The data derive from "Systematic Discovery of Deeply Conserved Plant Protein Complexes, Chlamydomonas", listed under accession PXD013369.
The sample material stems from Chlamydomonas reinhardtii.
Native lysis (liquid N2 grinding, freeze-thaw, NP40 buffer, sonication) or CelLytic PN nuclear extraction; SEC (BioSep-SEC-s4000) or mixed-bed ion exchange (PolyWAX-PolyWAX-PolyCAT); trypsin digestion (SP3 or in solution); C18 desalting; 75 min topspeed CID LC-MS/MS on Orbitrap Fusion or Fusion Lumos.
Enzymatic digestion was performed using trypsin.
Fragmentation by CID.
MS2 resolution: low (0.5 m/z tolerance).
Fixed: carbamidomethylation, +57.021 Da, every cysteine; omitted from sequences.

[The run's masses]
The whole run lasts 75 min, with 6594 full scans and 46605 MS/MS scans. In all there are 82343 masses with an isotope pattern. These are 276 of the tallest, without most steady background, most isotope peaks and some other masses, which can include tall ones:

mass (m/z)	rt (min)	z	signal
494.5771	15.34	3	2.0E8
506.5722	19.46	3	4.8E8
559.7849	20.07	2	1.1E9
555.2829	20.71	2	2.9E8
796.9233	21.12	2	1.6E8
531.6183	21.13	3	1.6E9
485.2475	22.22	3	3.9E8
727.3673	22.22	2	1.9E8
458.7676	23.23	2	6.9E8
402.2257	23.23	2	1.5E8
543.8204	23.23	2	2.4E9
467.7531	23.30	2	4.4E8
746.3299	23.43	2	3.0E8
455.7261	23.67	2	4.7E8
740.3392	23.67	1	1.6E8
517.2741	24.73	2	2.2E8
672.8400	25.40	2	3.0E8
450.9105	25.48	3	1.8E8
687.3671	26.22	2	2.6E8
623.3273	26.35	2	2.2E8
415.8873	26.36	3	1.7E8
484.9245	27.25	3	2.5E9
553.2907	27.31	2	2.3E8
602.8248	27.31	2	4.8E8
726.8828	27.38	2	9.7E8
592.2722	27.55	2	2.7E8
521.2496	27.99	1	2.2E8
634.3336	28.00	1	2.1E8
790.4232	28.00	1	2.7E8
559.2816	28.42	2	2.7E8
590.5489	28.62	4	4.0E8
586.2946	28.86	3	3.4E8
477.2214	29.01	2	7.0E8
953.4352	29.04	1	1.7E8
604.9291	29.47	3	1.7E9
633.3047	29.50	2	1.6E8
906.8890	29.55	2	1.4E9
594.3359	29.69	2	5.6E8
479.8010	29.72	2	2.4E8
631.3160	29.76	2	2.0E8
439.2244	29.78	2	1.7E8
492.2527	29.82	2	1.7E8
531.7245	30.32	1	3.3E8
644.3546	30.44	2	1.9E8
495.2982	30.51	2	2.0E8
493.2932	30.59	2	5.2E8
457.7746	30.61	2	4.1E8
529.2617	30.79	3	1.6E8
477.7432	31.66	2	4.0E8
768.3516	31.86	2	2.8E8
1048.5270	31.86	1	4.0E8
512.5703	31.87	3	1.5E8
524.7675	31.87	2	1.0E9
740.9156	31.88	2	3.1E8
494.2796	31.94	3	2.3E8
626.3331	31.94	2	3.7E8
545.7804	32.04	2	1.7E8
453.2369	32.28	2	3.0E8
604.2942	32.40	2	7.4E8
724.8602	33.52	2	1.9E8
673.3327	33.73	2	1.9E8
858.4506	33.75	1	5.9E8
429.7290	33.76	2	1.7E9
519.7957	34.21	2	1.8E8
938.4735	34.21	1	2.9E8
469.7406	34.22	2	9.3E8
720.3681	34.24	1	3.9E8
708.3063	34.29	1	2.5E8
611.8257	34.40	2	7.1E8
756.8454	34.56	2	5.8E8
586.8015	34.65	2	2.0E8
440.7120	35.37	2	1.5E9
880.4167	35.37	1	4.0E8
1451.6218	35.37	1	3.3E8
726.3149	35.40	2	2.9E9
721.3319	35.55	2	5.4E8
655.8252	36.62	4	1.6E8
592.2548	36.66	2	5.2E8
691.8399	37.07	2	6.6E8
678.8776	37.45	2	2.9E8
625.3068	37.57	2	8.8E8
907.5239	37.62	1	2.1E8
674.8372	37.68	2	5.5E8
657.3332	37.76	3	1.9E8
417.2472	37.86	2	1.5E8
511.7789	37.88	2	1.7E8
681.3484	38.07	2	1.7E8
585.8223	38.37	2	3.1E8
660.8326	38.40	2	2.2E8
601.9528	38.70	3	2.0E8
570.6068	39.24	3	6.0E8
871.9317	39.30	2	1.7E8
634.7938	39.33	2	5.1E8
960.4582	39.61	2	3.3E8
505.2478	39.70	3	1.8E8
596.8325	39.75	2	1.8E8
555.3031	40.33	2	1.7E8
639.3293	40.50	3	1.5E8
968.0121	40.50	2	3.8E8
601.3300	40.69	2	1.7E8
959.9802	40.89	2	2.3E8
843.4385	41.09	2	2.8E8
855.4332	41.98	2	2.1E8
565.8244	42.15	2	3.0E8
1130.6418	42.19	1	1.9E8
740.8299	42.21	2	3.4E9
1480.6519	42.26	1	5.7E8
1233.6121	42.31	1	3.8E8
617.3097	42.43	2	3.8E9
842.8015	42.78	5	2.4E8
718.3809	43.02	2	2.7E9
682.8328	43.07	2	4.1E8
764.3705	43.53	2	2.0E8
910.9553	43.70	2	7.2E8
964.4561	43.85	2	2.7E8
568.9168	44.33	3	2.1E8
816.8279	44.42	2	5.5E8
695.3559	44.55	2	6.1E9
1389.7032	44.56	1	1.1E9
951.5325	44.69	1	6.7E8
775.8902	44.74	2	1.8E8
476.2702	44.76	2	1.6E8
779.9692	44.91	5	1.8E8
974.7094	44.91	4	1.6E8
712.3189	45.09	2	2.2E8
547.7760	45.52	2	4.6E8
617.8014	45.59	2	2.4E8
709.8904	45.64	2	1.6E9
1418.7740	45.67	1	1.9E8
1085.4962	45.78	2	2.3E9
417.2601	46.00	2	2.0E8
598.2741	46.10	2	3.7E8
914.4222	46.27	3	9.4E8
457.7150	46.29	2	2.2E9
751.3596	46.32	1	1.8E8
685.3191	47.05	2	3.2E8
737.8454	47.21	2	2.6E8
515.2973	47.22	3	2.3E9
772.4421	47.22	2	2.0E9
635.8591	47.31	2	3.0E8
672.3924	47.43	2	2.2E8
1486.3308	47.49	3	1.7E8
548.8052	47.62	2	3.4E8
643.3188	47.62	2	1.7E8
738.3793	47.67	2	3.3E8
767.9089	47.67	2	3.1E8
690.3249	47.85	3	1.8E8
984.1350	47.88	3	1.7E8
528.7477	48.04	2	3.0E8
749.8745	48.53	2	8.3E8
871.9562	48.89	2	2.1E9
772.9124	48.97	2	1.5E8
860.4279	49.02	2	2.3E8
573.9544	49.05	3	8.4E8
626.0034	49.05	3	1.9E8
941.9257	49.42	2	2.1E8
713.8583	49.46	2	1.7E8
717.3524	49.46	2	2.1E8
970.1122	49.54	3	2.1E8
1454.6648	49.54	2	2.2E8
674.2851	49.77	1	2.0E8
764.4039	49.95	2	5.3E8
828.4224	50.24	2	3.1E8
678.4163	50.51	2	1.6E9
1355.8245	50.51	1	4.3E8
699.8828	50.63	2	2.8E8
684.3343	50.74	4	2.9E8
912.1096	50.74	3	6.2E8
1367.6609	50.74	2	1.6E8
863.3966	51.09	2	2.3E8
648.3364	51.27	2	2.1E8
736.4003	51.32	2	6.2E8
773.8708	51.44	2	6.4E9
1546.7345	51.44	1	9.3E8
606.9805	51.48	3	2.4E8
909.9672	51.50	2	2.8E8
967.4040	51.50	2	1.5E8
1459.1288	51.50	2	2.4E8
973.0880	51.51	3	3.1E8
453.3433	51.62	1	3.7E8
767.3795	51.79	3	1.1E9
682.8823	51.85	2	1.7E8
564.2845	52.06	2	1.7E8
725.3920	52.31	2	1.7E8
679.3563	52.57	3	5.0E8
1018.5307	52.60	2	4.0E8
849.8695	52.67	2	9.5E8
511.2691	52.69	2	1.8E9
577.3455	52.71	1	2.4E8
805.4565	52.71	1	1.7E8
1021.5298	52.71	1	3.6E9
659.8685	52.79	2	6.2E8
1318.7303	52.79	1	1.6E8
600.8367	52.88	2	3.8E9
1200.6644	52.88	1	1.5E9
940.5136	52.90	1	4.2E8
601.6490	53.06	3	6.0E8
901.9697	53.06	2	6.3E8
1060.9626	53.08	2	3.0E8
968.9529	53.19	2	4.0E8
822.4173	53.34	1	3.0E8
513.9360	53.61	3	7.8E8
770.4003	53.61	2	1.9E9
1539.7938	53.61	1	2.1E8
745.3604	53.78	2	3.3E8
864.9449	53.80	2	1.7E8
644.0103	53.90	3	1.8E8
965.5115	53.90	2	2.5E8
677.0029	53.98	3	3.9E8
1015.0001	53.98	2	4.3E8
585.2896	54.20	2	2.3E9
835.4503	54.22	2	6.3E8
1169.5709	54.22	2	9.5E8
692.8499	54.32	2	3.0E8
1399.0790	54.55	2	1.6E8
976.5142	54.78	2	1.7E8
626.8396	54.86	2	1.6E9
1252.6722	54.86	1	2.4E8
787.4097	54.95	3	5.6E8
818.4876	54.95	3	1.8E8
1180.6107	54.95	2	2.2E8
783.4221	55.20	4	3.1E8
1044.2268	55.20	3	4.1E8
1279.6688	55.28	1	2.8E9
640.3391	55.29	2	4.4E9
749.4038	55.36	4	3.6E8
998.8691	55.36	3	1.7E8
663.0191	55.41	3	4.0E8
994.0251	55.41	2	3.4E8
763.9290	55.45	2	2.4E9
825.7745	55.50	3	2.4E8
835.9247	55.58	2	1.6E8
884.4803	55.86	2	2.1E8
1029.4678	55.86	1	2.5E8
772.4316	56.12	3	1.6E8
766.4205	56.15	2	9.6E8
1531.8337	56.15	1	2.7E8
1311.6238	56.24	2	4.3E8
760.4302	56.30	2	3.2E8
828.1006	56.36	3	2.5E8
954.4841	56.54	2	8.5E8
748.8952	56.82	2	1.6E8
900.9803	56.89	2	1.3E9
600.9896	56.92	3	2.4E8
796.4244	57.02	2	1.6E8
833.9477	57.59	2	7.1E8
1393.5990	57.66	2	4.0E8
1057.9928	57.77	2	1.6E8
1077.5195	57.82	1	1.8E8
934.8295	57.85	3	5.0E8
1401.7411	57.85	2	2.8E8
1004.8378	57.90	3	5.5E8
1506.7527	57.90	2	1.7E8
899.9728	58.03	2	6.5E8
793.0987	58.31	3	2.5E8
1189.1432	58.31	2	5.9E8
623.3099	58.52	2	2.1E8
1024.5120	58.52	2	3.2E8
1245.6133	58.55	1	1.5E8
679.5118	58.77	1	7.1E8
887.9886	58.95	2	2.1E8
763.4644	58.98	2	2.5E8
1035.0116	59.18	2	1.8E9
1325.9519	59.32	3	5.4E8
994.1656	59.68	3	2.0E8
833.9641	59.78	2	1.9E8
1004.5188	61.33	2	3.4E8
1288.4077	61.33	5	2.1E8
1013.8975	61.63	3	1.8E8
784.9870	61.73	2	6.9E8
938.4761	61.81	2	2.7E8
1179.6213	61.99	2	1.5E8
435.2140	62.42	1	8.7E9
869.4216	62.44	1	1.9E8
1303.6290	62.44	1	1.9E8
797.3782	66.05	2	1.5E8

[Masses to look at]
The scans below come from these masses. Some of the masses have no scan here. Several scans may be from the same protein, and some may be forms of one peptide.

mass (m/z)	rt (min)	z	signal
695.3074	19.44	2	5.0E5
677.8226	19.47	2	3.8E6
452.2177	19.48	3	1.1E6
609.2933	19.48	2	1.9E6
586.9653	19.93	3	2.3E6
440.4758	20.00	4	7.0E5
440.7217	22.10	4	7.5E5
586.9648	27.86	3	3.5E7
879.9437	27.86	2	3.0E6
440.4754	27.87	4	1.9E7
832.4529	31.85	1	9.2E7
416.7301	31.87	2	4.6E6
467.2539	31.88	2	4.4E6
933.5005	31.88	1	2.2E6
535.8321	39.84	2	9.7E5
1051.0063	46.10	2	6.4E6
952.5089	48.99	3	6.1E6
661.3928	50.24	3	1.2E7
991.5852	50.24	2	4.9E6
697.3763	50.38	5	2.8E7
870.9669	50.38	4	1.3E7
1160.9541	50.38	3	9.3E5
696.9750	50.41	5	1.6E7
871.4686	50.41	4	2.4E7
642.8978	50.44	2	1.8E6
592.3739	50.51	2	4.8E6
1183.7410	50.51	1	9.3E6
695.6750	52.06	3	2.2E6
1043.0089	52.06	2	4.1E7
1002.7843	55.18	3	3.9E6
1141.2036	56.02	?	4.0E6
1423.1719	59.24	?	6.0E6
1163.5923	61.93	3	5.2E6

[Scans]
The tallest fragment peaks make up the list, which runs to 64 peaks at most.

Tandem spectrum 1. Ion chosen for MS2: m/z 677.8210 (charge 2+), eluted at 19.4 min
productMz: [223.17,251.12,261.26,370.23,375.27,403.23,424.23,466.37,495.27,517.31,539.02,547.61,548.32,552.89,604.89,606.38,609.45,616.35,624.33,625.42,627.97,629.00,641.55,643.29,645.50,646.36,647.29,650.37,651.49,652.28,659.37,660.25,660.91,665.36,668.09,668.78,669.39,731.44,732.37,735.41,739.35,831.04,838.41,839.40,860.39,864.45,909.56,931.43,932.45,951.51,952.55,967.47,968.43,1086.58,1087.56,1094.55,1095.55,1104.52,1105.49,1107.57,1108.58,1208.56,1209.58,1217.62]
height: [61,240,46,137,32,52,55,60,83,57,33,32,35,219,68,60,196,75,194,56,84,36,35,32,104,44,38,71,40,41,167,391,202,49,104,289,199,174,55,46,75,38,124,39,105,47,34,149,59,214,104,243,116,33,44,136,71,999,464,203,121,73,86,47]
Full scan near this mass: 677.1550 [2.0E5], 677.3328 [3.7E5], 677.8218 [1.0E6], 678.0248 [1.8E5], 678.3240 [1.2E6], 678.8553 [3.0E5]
ID: HLHEVDEAYNK (secure)
Peaks accounted for:
  261.26 y2
  424.23 y3
  495.27 y4
  624.33 y5
  739.35 y6
  838.41 y7
  967.47 y8
  1104.52 y9
  552.89 y9^2
  1217.62 y10
  609.45 y10^2
  251.12 b2
  517.31 b4
  616.35 b5
  731.44 b6
  860.39 b7
  931.43 b8
  1094.55 b9
  1208.56 b10
  606.38 y5-H2O
  1086.58 y9-H2O
  1087.56 y9-NH3
  370.23 b3-H2O
  223.17 a2
  668.78 prec-H2O^2
  625.42 y5+i
  732.37 b6+i
  839.40 y7+i
  932.45 b8+i
  968.43 y8+i
  1095.55 b9+i
  1105.49 y9+i

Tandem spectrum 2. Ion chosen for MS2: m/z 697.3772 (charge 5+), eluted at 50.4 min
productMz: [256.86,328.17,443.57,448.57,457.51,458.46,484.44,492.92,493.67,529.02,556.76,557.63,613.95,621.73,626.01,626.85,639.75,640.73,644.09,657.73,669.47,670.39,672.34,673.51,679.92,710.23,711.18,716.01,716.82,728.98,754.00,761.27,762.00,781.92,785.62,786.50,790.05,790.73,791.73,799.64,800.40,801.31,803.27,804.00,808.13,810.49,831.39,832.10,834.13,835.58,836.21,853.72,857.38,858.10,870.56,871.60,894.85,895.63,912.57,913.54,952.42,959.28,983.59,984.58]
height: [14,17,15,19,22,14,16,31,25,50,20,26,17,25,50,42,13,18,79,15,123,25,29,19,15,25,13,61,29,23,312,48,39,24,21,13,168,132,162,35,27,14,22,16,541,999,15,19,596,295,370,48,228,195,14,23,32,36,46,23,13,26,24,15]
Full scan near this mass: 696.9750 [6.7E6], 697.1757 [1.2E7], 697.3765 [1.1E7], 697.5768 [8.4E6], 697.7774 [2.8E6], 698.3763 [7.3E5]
ID: AALADGKATLAAGLIQVGTLKYHLHEVDEAYNK selected as M+2 (outside chance)
Peaks accounted for:
  959.28 y16^2
  790.73 y20^3
  857.38 y23^3
  799.64 b9
  912.57 b10
  983.59 b11
  669.47 b15^2
  895.63 b10-NH3
  913.54 b10+i
  984.58 b11+i

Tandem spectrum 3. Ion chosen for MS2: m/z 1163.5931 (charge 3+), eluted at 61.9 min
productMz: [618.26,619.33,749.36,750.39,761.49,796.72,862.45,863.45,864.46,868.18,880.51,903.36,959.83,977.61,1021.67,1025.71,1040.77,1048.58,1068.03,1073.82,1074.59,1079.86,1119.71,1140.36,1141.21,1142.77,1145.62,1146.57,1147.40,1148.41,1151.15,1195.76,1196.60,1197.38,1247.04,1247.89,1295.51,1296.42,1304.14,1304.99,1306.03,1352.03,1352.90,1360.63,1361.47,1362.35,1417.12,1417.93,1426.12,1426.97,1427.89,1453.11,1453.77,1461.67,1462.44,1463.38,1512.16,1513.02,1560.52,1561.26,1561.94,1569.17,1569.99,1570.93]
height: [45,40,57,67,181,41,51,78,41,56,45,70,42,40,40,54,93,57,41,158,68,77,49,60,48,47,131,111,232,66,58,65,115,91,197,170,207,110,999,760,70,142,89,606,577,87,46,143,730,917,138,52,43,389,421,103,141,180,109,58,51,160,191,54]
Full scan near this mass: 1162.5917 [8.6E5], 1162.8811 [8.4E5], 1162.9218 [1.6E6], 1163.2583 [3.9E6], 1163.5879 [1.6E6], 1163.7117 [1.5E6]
ID: SYVNTAMINTVNEMLAAARLSTLN[+0.9840]IQAYDAAR selected as M+2 (favoured); else SYVNTAMINTVNEMLAAARLSTLNIQ[+0.9840]AYDAAR selected as M+2 (outside chance); else SYVNTAMINTVN[+0.9840]EMLAAARLSTLNIQAYDAAR selected as M+2 (outside chance)
Peaks accounted for (first sequence):
  1025.71 y19^2
  1147.40 y21^2
  1196.60 y22^2
  1247.04 y23^2
  1304.14 y24^2
  1360.63 y25^2
  1426.12 y26^2
  1461.67 y27^2
  1512.16 y28^2
  1569.17 y29^2
  880.51 b8
  1560.52 y29-H2O^2
  618.26 b6-H2O
  749.36 b7-H2O
  750.39 b7-NH3
  862.45 b8-H2O
  863.45 b8-NH3
  1073.82 b20-H2O^2 or y30-H2O^3
  864.46 b8-NH3+i

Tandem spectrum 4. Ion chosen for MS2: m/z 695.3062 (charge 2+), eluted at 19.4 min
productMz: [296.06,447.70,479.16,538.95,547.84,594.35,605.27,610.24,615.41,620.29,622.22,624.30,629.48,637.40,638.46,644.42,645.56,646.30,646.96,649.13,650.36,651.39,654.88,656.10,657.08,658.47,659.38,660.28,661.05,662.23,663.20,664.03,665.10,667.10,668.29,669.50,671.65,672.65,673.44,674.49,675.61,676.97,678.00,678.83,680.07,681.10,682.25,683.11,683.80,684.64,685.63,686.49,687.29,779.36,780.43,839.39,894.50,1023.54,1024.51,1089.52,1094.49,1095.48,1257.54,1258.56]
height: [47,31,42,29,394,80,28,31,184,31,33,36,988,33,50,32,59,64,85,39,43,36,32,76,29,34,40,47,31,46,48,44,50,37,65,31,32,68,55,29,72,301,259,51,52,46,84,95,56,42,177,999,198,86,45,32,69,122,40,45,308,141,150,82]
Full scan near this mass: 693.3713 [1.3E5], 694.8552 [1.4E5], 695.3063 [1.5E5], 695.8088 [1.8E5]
ID: YHLHEVDEAYN (secure)
Peaks accounted for:
  296.06 y2
  839.39 y7
  1089.52 y9
  779.36 b6
  894.50 b7
  1023.54 b8
  1094.49 b9
  547.84 b9^2
  1257.54 b10
  629.48 b10^2
  479.16 y4-NH3
  662.23 b5-H2O
  686.49 prec-H2O^2
  780.43 b6+i
  1024.51 b8+i
  1095.48 b9+i
  1258.56 b10+i

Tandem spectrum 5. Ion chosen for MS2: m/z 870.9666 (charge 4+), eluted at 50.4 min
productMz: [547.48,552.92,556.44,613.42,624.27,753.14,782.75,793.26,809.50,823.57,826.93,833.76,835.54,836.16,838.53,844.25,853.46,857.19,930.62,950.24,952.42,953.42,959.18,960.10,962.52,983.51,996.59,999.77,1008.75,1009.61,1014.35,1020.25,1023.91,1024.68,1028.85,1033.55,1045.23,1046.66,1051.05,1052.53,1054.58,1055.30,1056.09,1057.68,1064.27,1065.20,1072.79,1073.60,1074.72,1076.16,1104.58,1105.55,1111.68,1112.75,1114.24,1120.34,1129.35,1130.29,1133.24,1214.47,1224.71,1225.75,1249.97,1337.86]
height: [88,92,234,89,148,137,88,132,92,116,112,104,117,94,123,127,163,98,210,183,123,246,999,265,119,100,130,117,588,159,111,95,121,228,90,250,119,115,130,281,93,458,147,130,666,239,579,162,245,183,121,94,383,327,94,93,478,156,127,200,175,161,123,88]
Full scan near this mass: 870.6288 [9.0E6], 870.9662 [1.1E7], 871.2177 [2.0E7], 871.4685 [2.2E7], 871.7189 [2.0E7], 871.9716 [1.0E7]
Relative to scan 1, the neutral mass is about 2126.21 Da heavier. Recurring here: that scan's y5, y7, y9 and y9^2.
ID: AALADGKATLAAGLIQVGTLKYHLHEVDEAYNK (secure)
Peaks accounted for:
  624.27 y5
  838.53 y7
  1104.58 y9
  552.92 y9^2
  823.57 y13^2
  930.62 y15^2
  959.18 y16^2
  1008.75 y17^2
  1072.79 y18^2
  1129.35 y19^2
  1214.47 y21^2
  1249.97 y22^2
  983.51 b11
  1054.58 b12
  1111.68 b13
  556.44 b13^2
  1224.71 b14
  1337.86 b15
  1064.27 b22^2
  1055.30 b22-H2O^2
  1105.55 y9+i
  1112.75 b13+i
  1225.75 b14+i

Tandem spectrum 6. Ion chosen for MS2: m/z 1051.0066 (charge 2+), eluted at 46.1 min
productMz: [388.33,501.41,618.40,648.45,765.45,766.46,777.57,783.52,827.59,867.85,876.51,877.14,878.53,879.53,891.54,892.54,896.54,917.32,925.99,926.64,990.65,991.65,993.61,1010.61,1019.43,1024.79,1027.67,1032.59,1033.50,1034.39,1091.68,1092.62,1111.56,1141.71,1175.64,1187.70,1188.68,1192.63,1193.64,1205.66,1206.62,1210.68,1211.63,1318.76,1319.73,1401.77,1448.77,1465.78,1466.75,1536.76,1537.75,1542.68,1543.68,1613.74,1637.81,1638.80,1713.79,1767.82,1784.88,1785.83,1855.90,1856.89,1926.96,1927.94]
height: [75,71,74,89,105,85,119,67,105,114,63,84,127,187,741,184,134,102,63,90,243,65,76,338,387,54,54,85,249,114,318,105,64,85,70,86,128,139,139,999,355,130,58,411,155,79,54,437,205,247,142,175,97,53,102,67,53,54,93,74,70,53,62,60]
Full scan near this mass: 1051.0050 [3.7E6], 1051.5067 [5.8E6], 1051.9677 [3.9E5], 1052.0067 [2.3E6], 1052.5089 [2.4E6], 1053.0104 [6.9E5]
ID: SYVNTAM[+15.9949]INTVNEM[+15.9949]LAAAR (secure)
Peaks accounted for:
  388.33 y4
  501.41 y5
  648.45 y6
  777.57 y7
  891.54 y8
  990.65 y9
  1091.68 y10
  1205.66 y11
  1318.76 y12
  1465.78 y13
  1536.76 y14
  1637.81 y15
  876.51 y16^2
  925.99 y17^2
  783.52 b7
  896.54 b8
  1010.61 b9
  1111.56 b10
  1210.68 b11
  1713.79 b15
  1784.88 b16
  1855.90 b17
  1926.96 b18
  1187.70 y11-H2O
  1188.68 y11-NH3
  1448.77 y13-NH3
  618.40 b6-H2O
  765.45 b7-H2O
  878.53 b8-H2O
  879.53 b8-NH3
  993.61 b9-NH3
  1192.63 b11-H2O
  1193.64 b11-NH3
  1767.82 b16-NH3
  892.54 y8+i
  991.65 y9+i
  1092.62 y10+i
  1206.62 y11+i
  1211.63 b11+i
  1319.73 y12+i
  1466.75 y13+i
  1537.75 y14+i
  1638.80 y15+i
  1785.83 b16+i
  1856.89 b17+i
  1927.94 b18+i

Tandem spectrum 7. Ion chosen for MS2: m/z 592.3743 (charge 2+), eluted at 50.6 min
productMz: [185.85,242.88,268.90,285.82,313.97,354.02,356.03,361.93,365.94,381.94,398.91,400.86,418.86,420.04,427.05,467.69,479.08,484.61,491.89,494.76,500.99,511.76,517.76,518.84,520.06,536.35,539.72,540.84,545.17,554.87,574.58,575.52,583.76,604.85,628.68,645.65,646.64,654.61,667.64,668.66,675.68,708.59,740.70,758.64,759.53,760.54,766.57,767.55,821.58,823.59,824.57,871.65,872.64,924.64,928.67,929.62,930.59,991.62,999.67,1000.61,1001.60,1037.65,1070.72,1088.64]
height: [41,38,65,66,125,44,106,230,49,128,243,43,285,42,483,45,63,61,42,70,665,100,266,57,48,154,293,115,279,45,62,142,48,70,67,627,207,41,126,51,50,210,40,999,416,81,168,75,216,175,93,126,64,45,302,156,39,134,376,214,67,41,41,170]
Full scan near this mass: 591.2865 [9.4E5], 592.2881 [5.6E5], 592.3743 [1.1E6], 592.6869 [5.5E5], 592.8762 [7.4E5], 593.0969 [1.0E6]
ID: LAAGLIQVGTLK (secure)
Peaks accounted for:
  645.65 y6
  758.64 y7
  871.65 y8
  928.67 y9
  999.67 y10
  1070.72 y11
  667.64 b7
  766.57 b8
  823.59 b9
  924.64 b10
  1037.65 b11
  740.70 y7-H2O
  646.64 y6+i
  668.66 b7+i
  759.53 y7+i
  767.55 b8+i
  824.57 b9+i
  872.64 y8+i
  929.62 y9+i
  1000.61 y10+i

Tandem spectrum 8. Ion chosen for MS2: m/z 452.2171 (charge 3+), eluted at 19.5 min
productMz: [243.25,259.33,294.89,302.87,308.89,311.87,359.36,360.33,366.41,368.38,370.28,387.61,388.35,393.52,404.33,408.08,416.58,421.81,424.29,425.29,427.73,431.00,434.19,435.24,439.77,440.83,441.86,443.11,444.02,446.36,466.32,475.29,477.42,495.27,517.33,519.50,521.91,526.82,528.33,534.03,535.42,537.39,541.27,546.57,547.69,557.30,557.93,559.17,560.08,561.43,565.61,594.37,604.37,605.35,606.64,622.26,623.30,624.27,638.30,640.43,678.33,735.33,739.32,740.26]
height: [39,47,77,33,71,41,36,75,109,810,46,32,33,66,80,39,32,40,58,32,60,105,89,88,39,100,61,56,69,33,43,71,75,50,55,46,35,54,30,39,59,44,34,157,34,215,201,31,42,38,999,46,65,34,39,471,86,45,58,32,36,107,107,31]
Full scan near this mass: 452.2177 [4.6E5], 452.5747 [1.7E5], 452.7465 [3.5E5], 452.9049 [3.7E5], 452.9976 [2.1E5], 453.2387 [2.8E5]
The same neutral mass as scan 1, in a different charge state and at about the same time. The peaks in common include that scan's b4, y3, y4 and y6.
ID: HLHEVDEAYNK (probable)
Peaks accounted for:
  424.29 y3
  495.27 y4
  739.32 y6
  388.35 b3
  517.33 b4
  366.41 b6^2
  431.00 b7^2
  740.26 y6+i

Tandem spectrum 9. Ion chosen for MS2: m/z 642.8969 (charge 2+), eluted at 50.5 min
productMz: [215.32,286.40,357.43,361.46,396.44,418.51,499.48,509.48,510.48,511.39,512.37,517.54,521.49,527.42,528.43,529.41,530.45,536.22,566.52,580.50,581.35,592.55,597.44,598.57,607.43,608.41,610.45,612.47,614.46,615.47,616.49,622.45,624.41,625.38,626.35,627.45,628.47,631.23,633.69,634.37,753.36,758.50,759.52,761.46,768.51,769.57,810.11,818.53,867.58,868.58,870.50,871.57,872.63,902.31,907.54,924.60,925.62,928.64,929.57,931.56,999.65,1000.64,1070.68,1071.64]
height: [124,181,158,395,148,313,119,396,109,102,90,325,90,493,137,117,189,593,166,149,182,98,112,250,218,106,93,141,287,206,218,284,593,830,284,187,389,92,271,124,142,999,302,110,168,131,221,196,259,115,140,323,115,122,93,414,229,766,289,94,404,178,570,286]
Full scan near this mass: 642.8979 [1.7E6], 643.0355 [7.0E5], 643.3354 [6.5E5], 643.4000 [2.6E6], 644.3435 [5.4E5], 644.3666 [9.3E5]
Against scan 7, this peptide measures about 101.05 Da heavier. Shared peaks include that scan's y7, y8, y9, y10 and y11. Moved by the same mass: scan 7's b7 to 768.51 (b8 here), b8 to 867.58 (b9 here), b9 to 924.60 (b10 here).
ID: TLAAGLIQVGTLK (secure)
Peaks accounted for:
  361.46 y3
  418.51 y4
  517.54 y5
  758.50 y7
  871.57 y8
  928.64 y9
  999.65 y10
  1070.68 y11
  536.22 y11^2
  592.55 y12^2
  215.32 b2
  527.42 b6
  768.51 b8
  867.58 b9
  924.60 b10
  622.45 b7-H2O
  907.54 b10-NH3
  612.47 a7
  528.43 b6+i
  759.52 y7+i
  868.58 b9+i
  872.63 y8+i
  925.62 b10+i
  929.57 y9+i
  1000.64 y10+i
  1071.64 y11+i

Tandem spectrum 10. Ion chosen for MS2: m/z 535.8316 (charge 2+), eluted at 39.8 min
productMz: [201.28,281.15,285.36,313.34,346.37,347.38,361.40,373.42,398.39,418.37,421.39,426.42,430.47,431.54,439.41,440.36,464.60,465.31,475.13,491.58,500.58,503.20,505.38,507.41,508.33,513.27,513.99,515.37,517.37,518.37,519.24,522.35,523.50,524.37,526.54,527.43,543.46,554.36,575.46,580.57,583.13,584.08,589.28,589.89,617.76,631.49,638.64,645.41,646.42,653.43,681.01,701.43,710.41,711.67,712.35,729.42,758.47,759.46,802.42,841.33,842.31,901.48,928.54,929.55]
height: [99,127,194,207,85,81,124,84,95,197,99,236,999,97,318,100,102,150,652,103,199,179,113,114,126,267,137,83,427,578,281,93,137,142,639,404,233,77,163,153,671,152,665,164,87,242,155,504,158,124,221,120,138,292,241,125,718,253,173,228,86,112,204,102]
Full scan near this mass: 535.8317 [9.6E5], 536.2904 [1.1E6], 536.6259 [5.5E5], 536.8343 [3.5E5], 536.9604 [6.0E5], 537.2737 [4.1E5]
Against scan 7, this peptide measures about 113.09 Da lighter. Recurring here: that scan's y6, y7 and y9. Shifted by that mass: that scan's b7 to 554.36 (b6 here), b8 to 653.43 (b7 here), b9 to 710.41 (b8 here).
ID: AAGLIQVGTLK (secure)
Peaks accounted for:
  361.40 y3
  418.37 y4
  517.37 y5
  645.41 y6
  758.47 y7
  928.54 y9
  313.34 b4
  426.42 b5
  554.36 b6
  653.43 b7
  710.41 b8
  526.54 prec-H2O^2
  646.42 y6+i
  759.46 y7+i
  929.55 y9+i

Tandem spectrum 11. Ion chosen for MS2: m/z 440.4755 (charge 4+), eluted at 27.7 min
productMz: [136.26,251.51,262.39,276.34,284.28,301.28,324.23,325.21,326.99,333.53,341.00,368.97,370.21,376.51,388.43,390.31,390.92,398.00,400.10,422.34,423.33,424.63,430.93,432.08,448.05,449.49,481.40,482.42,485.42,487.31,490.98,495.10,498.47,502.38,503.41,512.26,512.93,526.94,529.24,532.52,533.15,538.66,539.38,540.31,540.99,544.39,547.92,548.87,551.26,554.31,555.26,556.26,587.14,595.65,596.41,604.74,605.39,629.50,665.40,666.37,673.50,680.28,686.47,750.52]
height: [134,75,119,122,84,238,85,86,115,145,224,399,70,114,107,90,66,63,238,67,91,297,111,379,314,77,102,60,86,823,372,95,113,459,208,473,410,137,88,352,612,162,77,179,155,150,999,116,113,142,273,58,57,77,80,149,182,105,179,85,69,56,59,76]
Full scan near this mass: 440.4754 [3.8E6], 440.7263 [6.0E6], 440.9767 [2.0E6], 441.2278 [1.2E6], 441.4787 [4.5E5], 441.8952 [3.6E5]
Relative to scan 4, the neutral mass is about 369.28 Da heavier. Shared peaks include that scan's b9^2 and b10^2. Shifted by that mass: that scan's y2 to 665.40 (y5 here).
ID: YHLHEVDEAYNKIK (secure)
Peaks accounted for:
  388.43 y3
  502.38 y4
  665.40 y5
  368.97 y6^2
  490.98 y8^2
  540.31 y9^2
  604.74 y10^2
  673.50 y11^2
  449.49 y11^3
  487.31 y12^3
  301.28 b2
  551.26 b4
  276.34 b4^2
  680.28 b5
  341.00 b5^2
  390.31 b6^2
  448.05 b7^2
  512.26 b8^2
  547.92 b9^2
  629.50 b10^2
  686.47 b11^2
  750.52 b12^2
  503.41 y4+i
  666.37 y5+i

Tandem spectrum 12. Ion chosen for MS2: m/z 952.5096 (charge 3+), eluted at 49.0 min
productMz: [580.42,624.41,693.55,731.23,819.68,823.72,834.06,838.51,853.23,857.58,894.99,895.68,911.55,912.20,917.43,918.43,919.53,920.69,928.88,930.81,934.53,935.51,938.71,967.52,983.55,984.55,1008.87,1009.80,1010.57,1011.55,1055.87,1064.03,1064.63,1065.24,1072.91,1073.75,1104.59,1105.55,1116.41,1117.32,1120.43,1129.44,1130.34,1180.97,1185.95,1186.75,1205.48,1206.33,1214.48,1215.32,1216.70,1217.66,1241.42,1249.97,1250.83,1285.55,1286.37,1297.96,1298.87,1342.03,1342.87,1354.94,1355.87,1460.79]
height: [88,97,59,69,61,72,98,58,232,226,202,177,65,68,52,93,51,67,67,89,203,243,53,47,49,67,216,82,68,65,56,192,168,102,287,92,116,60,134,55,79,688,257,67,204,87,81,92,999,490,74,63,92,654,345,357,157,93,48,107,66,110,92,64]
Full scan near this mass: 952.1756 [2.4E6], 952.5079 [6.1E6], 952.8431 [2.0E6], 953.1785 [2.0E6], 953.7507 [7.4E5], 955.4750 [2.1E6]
ID: ATLAAGLIQVGTLKYHLHEVDEAYNK selected as M+1 (probable); else ATLAAGLIQ[+0.9840]VGTLKYHLHEVDEAYNK (outside chance)
The extra dalton could be deamidation or an isotope peak.
Peaks accounted for (first sequence):
  624.41 y5
  838.51 y7
  967.52 y8
  1104.59 y9
  823.72 y13^2
  930.81 y15^2
  1072.91 y18^2
  1129.44 y19^2
  1185.95 y20^2
  1214.48 y21^2
  1249.97 y22^2
  1285.55 y23^2
  1342.03 y24^2
  894.99 y24^3
  938.71 b10
  819.68 b16^2
  1116.41 b21^2
  1180.97 b22^2
  1297.96 b24^2
  1354.94 b25^2
  580.42 b7-H2O
  693.55 b8-H2O
  920.69 b10-H2O
  935.51 b18-H2O^2
  1008.87 y17^2 or b19^2
  1105.55 y9+i

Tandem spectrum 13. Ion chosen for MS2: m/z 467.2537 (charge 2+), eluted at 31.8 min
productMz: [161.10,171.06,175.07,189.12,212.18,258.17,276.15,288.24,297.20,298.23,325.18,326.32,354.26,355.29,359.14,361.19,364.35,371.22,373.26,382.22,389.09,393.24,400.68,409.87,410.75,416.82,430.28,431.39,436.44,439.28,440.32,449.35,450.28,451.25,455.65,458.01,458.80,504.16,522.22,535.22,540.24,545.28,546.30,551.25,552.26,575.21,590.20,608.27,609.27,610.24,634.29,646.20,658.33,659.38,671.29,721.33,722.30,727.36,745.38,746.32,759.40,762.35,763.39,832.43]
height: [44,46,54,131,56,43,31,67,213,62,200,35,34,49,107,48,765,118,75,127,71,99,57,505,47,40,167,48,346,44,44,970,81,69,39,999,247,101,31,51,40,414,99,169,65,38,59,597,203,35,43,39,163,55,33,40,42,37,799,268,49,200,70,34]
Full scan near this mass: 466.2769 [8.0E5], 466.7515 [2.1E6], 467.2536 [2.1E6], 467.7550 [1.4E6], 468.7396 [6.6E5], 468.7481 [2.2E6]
ID: TSSLDAAIR (secure)
Peaks accounted for:
  175.07 y1
  288.24 y2
  359.14 y3
  430.28 y4
  545.28 y5
  658.33 y6
  745.38 y7
  832.43 y8
  189.12 b2
  276.15 b3
  389.09 b4
  504.16 b5
  575.21 b6
  646.20 b7
  759.40 b8
  727.36 y7-H2O
  364.35 y7-H2O^2
  171.06 b2-H2O
  258.17 b3-H2O
  371.22 b4-H2O
  161.10 a2
  361.19 a4
  458.01 prec-H2O^2
  431.39 y4+i
  546.30 y5+i
  659.38 y6+i
  746.32 y7+i

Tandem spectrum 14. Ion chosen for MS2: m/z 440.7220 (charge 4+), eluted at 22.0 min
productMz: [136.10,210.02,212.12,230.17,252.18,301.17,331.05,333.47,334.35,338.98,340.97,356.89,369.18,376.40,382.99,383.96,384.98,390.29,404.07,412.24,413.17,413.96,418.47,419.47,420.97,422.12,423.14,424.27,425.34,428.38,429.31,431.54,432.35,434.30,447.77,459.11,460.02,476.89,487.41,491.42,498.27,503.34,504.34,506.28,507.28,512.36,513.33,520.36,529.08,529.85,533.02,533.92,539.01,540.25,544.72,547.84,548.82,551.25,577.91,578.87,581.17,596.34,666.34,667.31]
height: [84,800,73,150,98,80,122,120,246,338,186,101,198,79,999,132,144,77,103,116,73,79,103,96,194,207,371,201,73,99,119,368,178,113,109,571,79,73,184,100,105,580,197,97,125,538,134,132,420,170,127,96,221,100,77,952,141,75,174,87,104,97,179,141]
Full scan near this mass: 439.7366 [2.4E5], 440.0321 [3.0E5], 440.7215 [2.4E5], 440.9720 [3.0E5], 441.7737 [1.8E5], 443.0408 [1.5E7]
Relative to scan 11, this peptide measures about 0.99 Da heavier. Recurring here: that scan's b2, b4, b6^2, b7^2, b8^2, b9^2 and y8^2.
ID: YHLHEVDEAYN[+0.9840]KIK (probable)
Peaks accounted for:
  503.34 y4
  666.34 y5
  491.42 y8^2
  301.17 b2
  551.25 b4
  390.29 b6^2
  447.77 b7^2
  512.36 b8^2
  547.84 b9^2
  136.10 immonium Y
  504.34 y4+i

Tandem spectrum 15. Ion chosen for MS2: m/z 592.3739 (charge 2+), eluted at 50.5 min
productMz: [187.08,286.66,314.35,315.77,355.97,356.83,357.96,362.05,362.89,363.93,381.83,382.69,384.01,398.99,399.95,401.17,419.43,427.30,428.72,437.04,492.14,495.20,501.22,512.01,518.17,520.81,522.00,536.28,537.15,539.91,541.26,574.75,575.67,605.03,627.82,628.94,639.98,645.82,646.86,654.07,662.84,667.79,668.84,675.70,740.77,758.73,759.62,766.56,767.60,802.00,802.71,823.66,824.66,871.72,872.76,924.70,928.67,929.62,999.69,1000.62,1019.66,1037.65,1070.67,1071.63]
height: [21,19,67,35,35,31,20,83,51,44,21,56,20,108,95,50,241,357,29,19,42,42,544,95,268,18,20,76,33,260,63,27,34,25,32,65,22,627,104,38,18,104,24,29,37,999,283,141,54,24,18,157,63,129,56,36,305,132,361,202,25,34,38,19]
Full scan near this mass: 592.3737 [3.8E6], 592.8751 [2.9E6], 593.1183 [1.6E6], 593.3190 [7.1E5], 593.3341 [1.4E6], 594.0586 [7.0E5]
The same precursor as scan 7 and at about the same time. Shared peaks include that scan's b10, b11, y6, y7, y8, y9, y10 and y11.
ID: LAAGLIQVGTLK (secure)
Peaks accounted for:
  645.82 y6
  758.73 y7
  871.72 y8
  928.67 y9
  999.69 y10
  1070.67 y11
  667.79 b7
  766.56 b8
  823.66 b9
  924.70 b10
  1037.65 b11
  1019.66 b11-H2O
  646.86 y6+i
  668.84 b7+i
  759.62 y7+i
  767.60 b8+i
  824.66 b9+i
  872.76 y8+i
  929.62 y9+i
  1000.62 y10+i
  1071.63 y11+i

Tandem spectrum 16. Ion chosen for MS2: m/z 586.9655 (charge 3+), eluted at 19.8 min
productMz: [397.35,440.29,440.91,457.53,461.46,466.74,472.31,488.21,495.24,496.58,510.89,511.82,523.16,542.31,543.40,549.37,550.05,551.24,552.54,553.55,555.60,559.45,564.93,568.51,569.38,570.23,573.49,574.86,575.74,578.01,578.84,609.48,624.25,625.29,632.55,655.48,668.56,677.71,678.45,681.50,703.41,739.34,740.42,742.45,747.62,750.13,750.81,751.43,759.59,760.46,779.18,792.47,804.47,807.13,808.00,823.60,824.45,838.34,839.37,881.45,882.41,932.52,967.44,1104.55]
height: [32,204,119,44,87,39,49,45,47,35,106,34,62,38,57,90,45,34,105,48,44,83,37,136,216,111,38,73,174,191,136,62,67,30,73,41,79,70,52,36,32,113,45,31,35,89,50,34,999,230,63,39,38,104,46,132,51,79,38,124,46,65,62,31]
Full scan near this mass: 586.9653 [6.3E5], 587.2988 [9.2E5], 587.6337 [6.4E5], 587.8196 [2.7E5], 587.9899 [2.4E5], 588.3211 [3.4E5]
Relative to scan 8, this peptide measures about 404.25 Da heavier. Recurring here: that scan's y4 and y6. Shifted by that mass, divided by the ion's charge: that scan's b3 to 792.47 (b6 here), b6^2 to 568.51 (b9^2 here).
ID: LKYHLHEVDEAYNK (secure)
Peaks accounted for:
  495.24 y4
  624.25 y5
  739.34 y6
  838.34 y7
  967.44 y8
  1104.55 y9
  609.48 y10^2
  759.59 y12^2
  823.60 y13^2
  549.37 y13^3
  542.31 b4
  655.48 b5
  792.47 b6
  461.46 b7^2
  510.89 b8^2
  568.51 b9^2
  750.13 b12^2
  807.13 b13^2
  559.45 b9-H2O^2
  625.29 y5+i
  740.42 y6+i
  839.37 y7+i

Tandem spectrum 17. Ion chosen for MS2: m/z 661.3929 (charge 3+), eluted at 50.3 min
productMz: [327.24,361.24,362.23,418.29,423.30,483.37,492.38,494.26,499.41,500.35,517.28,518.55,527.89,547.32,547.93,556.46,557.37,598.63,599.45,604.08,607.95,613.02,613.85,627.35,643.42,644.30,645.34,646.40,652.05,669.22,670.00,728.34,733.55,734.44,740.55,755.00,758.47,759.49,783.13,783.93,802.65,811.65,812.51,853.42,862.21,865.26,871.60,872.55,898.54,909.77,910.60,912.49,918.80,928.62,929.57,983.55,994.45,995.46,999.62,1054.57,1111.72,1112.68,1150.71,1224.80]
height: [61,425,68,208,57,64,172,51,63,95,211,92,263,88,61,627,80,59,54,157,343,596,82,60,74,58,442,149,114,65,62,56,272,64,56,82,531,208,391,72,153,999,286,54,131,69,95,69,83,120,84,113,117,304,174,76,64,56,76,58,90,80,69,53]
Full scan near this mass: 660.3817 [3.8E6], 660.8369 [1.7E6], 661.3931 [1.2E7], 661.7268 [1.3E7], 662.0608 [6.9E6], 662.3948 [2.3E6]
Compared with scan 9, this peptide measures about 697.38 Da heavier. Recurring here: scan 9's y3, y4, y5, y7, y8, y9 and y10. Moved by the same mass: that scan's b2 to 912.49 (b10 here), b6 to 1224.80 (b14 here).
ID: AALADGKATLAAGLIQVGTLK (secure)
Peaks accounted for:
  361.24 y3
  418.29 y4
  517.28 y5
  645.34 y6
  758.47 y7
  871.60 y8
  928.62 y9
  999.62 y10
  327.24 b4
  912.49 b10
  983.55 b11
  492.38 b11^2
  1054.57 b12
  527.89 b12^2
  1111.72 b13
  556.46 b13^2
  1224.80 b14
  613.02 b14^2
  783.13 b17^2
  811.65 b18^2
  862.21 b19^2
  918.80 b20^2
  740.55 y7-H2O
  483.37 b11-H2O^2
  604.08 b14-H2O^2
  802.65 b18-H2O^2
  909.77 b20-H2O^2
  500.35 y10^2 or y5-NH3
  733.55 b16^2 or y15-H2O^2
  362.23 y3+i
  646.40 y6+i
  759.49 y7+i
  929.57 y9+i
  1112.68 b13+i

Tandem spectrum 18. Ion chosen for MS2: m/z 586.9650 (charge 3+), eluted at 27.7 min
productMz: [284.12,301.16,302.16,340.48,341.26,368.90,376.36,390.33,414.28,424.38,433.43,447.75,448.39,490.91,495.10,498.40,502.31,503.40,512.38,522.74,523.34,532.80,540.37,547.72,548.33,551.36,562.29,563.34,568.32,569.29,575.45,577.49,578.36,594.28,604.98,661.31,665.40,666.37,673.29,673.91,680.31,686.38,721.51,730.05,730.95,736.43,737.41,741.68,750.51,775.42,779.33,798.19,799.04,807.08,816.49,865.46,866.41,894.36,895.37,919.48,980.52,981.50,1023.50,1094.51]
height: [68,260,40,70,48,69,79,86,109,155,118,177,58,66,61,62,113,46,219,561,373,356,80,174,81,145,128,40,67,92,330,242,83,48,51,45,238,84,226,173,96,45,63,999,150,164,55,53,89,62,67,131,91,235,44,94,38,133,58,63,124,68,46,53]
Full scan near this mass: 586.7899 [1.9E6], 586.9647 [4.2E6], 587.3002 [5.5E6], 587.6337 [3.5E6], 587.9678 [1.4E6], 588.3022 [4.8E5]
The same neutral mass as scan 11, at another charge and at about the same time. Shared peaks include that scan's b12^2, y4, y5, y6^2, y8^2, y9^2, y10^2 and y11^2.
ID: YHLHEVDEAYNKIK (secure)
Peaks accounted for:
  502.31 y4
  665.40 y5
  736.43 y6
  368.90 y6^2
  865.46 y7
  433.43 y7^2
  980.52 y8
  490.91 y8^2
  540.37 y9^2
  604.98 y10^2
  673.29 y11^2
  730.05 y12^2
  532.80 y13^3
  301.16 b2
  414.28 b3
  551.36 b4
  680.31 b5
  779.33 b6
  390.33 b6^2
  894.36 b7
  447.75 b7^2
  1023.50 b8
  512.38 b8^2
  1094.51 b9
  547.72 b9^2
  686.38 b11^2
  750.51 b12^2
  807.08 b13^2
  424.38 y7-H2O^2
  503.40 y4+i
  666.37 y5+i
  737.41 y6+i
  866.41 y7+i
  895.37 b7+i
  981.50 y8+i

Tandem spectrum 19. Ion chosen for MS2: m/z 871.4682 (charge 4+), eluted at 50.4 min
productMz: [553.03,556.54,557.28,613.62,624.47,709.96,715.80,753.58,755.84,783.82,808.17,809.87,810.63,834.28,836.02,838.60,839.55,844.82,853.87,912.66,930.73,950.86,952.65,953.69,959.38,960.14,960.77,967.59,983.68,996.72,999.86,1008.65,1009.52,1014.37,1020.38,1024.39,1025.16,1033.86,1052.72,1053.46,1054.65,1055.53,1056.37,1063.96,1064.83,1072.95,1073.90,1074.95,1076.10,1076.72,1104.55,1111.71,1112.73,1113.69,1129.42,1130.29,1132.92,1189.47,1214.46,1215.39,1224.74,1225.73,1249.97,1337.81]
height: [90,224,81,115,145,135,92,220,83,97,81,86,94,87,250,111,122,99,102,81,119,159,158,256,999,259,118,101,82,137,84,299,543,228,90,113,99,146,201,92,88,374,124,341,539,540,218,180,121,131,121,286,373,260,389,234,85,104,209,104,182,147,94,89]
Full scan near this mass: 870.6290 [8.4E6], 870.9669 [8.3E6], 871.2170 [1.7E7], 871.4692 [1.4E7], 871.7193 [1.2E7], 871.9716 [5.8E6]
ID: AALADGKATLAAGLIQVGTLKYHLHEVDEAYNK selected as M+2 (probable); else AALADGKATLAAGLIQ[+0.9840]VGTLKYHLHEVDEAYNK selected as M+1 (outside chance)
The extra dalton could be deamidation or an isotope peak.
Peaks accounted for (first sequence):
  624.47 y5
  967.59 y8
  1104.55 y9
  959.38 y16^2
  1008.65 y17^2
  1072.95 y18^2
  1129.42 y19^2
  1214.46 y21^2
  1249.97 y22^2
  912.66 b10
  983.68 b11
  1111.71 b13
  556.54 b13^2
  1224.74 b14
  1337.81 b15
  1063.96 b22^2
  1132.92 b23^2
  1189.47 b24^2
  1112.73 b32^3
  1225.73 b14+i

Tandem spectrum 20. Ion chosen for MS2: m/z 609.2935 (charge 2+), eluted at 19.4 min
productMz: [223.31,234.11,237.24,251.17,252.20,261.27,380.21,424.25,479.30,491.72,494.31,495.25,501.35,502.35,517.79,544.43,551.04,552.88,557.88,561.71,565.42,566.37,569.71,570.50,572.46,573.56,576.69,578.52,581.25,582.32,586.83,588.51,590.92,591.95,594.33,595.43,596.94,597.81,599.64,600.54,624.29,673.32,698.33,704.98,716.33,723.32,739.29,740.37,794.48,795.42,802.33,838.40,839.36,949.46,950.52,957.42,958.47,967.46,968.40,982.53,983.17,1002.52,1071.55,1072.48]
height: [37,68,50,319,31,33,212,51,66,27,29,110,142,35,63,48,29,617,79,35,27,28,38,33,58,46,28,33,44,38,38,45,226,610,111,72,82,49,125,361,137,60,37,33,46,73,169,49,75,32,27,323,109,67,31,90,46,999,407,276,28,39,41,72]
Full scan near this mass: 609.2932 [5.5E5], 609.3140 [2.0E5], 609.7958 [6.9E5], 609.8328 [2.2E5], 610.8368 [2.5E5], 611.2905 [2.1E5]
Against scan 1, this peptide measures about 137.06 Da lighter. The two peak together, so the shorter may have broken off the longer in the ion source. Shared peaks include scan 1's y2, y3, y4, y5, y6, y7, y8 and y9^2. Moved by the same mass: scan 1's b4 to 380.21 (b3 here), b5 to 479.30 (b4 here), b6 to 594.33 (b5 here), b7 to 723.32 (b6 here), b8 to 794.48 (b7 here).
ID: LHEVDEAYNK (secure)
Peaks accounted for:
  261.27 y2
  424.25 y3
  495.25 y4
  624.29 y5
  739.29 y6
  838.40 y7
  967.46 y8
  552.88 y9^2
  251.17 b2
  380.21 b3
  479.30 b4
  594.33 b5
  723.32 b6
  794.48 b7
  957.42 b8
  1071.55 b9
  949.46 y8-H2O
  600.54 prec-H2O^2
  740.37 y6+i
  795.42 b7+i
  839.36 y7+i
  950.52 y8-H2O+i
  958.47 b8+i
  968.40 y8+i

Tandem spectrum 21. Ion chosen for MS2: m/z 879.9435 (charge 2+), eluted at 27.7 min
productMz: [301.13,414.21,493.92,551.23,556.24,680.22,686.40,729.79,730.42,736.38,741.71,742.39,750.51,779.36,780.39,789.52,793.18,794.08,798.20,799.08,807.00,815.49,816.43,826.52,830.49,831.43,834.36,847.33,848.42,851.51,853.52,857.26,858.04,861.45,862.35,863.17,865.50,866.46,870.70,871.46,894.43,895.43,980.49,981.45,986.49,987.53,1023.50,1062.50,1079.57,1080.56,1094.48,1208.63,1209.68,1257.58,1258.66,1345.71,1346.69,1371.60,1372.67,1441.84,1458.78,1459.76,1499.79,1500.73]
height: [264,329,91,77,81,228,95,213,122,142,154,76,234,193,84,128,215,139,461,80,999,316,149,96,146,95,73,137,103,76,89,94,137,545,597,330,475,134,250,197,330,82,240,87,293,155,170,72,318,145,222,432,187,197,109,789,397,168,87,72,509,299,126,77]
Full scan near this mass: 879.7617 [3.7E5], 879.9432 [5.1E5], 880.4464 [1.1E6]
Same neutral mass as scan 11, at another charge and at about the same time. The peaks in common include that scan's b2, b4, b5, b11^2 and b12^2.
ID: YHLHEVDEAYNKIK (secure)
Peaks accounted for:
  736.38 y6
  865.50 y7
  980.49 y8
  1079.57 y9
  1208.63 y10
  1345.71 y11
  1458.78 y12
  729.79 y12^2
  301.13 b2
  414.21 b3
  551.23 b4
  680.22 b5
  779.36 b6
  894.43 b7
  1023.50 b8
  1094.48 b9
  1257.58 b10
  1371.60 b11
  686.40 b11^2
  1499.79 b12
  750.51 b12^2
  807.00 b13^2
  1062.50 y9-NH3
  1441.84 y12-NH3
  789.52 y13-H2O^2
  780.39 b6+i
  866.46 y7+i
  895.43 b7+i
  981.45 y8+i
  1080.56 y9+i
  1209.68 y10+i
  1258.66 b10+i
  1346.69 y11+i
  1372.67 b11+i
  1459.76 y12+i
  1500.73 b12+i

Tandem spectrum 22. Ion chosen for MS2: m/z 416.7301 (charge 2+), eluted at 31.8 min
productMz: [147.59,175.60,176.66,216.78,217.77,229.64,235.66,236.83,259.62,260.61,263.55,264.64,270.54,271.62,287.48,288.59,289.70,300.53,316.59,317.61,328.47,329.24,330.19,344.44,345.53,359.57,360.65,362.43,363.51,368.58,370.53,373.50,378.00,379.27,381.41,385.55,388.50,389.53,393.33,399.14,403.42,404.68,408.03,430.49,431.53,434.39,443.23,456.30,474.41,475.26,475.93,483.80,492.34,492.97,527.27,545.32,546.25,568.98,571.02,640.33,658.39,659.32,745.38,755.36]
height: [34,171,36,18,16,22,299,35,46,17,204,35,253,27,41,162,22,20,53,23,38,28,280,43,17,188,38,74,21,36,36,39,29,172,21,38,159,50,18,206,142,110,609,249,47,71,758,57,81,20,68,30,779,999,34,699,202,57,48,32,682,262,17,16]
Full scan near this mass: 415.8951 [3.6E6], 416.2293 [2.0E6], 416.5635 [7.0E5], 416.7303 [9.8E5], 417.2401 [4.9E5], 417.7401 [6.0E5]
Relative to scan 13, this peptide measures about 101.05 Da lighter. The two peak together, so the shorter may have broken off the longer in the ion source. Shared peaks include that scan's y3 and y4. Shifted by that mass: scan 13's b5 to 403.42 (b4 here), b6 to 474.41 (b5 here).
ID: SSLDAAIR (secure)
Peaks accounted for:
  359.57 y3
  430.49 y4
  330.19 y6^2
  403.42 b4
  474.41 b5
  456.30 b5-H2O
  270.54 y2-H2O or b3-H2O
  288.59 y2 or b3
  545.32 y5 or b6
  658.39 y6 or b7
  408.03 prec-H2O^2
  360.65 y3+i
  431.53 y4+i
  475.26 b5+i

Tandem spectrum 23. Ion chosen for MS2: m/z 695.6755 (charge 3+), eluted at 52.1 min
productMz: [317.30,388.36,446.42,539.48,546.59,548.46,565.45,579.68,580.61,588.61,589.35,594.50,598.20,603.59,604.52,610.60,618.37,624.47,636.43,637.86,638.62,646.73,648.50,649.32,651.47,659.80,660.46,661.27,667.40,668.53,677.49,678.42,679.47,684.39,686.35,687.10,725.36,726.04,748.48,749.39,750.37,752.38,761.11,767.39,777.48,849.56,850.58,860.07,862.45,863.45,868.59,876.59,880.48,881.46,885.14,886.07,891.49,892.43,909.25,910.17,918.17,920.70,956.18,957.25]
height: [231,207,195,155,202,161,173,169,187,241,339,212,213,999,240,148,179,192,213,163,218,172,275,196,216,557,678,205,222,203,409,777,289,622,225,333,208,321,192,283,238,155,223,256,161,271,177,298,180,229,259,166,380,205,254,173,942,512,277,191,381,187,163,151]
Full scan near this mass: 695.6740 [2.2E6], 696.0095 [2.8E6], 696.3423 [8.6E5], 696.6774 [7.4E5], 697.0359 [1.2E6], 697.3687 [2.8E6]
Against scan 6, the neutral mass is about 15.99 Da lighter. Recurring here: that scan's y4, y6, y7 and y8. Shifted by that mass, divided by the ion's charge: scan 6's b7 to 767.39, b8 to 880.48, y16^2 to 868.59, y17^2 to 918.17.
ID: SYVNTAMINTVNEM[+15.9949]LAAAR (secure)
Peaks accounted for:
  317.30 y3
  388.36 y4
  648.50 y6
  777.48 y7
  891.49 y8
  546.59 y10^2
  603.59 y11^2
  659.80 y12^2
  725.36 y13^2
  761.11 y14^2
  868.59 y16^2
  918.17 y17^2
  565.45 b5
  636.43 b6
  767.39 b7
  880.48 b8
  548.46 b10^2
  849.56 b15^2
  885.14 b16^2
  920.70 b17^2
  956.18 b18^2
  618.37 b6-H2O
  749.39 b7-H2O
  862.45 b8-H2O
  863.45 b8-NH3
  881.46 b8+i
  892.43 y8+i

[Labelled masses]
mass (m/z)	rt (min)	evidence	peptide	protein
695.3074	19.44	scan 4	YHLHEVDEAYN	h43
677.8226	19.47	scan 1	HLHEVDEAYNK	h43
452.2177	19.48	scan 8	HLHEVDEAYNK	h43
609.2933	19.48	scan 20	LHEVDEAYNK	h43
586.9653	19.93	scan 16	LKYHLHEVDEAYNK	h43
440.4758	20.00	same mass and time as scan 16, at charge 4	LKYHLHEVDEAYNK	h43
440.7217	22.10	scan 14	YHLHEVDEAYN[+0.9840]KIK	h43
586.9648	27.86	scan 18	YHLHEVDEAYNKIK	h43
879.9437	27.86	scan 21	YHLHEVDEAYNKIK	h43
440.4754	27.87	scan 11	YHLHEVDEAYNKIK	h43
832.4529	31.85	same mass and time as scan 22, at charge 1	SSLDAAIR	h43
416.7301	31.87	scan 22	SSLDAAIR	h43
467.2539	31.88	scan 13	TSSLDAAIR	h43
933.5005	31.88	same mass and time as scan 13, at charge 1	TSSLDAAIR	h43
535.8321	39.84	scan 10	AAGLIQVGTLK	h43
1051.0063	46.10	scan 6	SYVNTAM[+15.9949]INTVNEM[+15.9949]LAAAR	h43
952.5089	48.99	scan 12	ATLAAGLIQVGTLKYHLHEVDEAYNK selected as M+1	h43
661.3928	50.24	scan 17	AALADGKATLAAGLIQVGTLK	h43
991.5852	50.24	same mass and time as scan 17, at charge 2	AALADGKATLAAGLIQVGTLK	h43
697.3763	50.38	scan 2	AALADGKATLAAGLIQVGTLKYHLHEVDEAYNK selected as M+2 (only a guess)	h43, if the peptide is right
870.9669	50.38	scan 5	AALADGKATLAAGLIQVGTLKYHLHEVDEAYNK	h43
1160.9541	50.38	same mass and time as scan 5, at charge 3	AALADGKATLAAGLIQVGTLKYHLHEVDEAYNK	h43
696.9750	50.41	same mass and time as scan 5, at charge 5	AALADGKATLAAGLIQVGTLKYHLHEVDEAYNK	h43
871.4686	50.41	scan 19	AALADGKATLAAGLIQVGTLKYHLHEVDEAYNK selected as M+2	h43
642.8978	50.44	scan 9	TLAAGLIQVGTLK	h43
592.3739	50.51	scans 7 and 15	LAAGLIQVGTLK	h43
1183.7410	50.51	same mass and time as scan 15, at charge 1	LAAGLIQVGTLK	h43
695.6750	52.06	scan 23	SYVNTAMINTVNEM[+15.9949]LAAAR	h43
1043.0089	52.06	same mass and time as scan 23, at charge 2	SYVNTAMINTVNEM[+15.9949]LAAAR	h43
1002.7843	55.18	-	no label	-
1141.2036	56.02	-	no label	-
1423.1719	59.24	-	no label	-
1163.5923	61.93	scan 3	SYVNTAMINTVNEMLAAARLSTLN[+0.9840]IQAYDAAR selected as M+2 (uncertain)	h43

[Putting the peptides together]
- Scans 1, 3, 4, 5, 6, 7, 8, 9, 10, 11, 12, 13, 14, 15, 16, 17, 18, 19, 20, 21, 22 and 23: 15 peptides of Fe-assimilating protein 1 (h43, Q9LD42). These scans cover residues 106-149 and 210-241 of its 362 residues. Scan 2 may belong here too.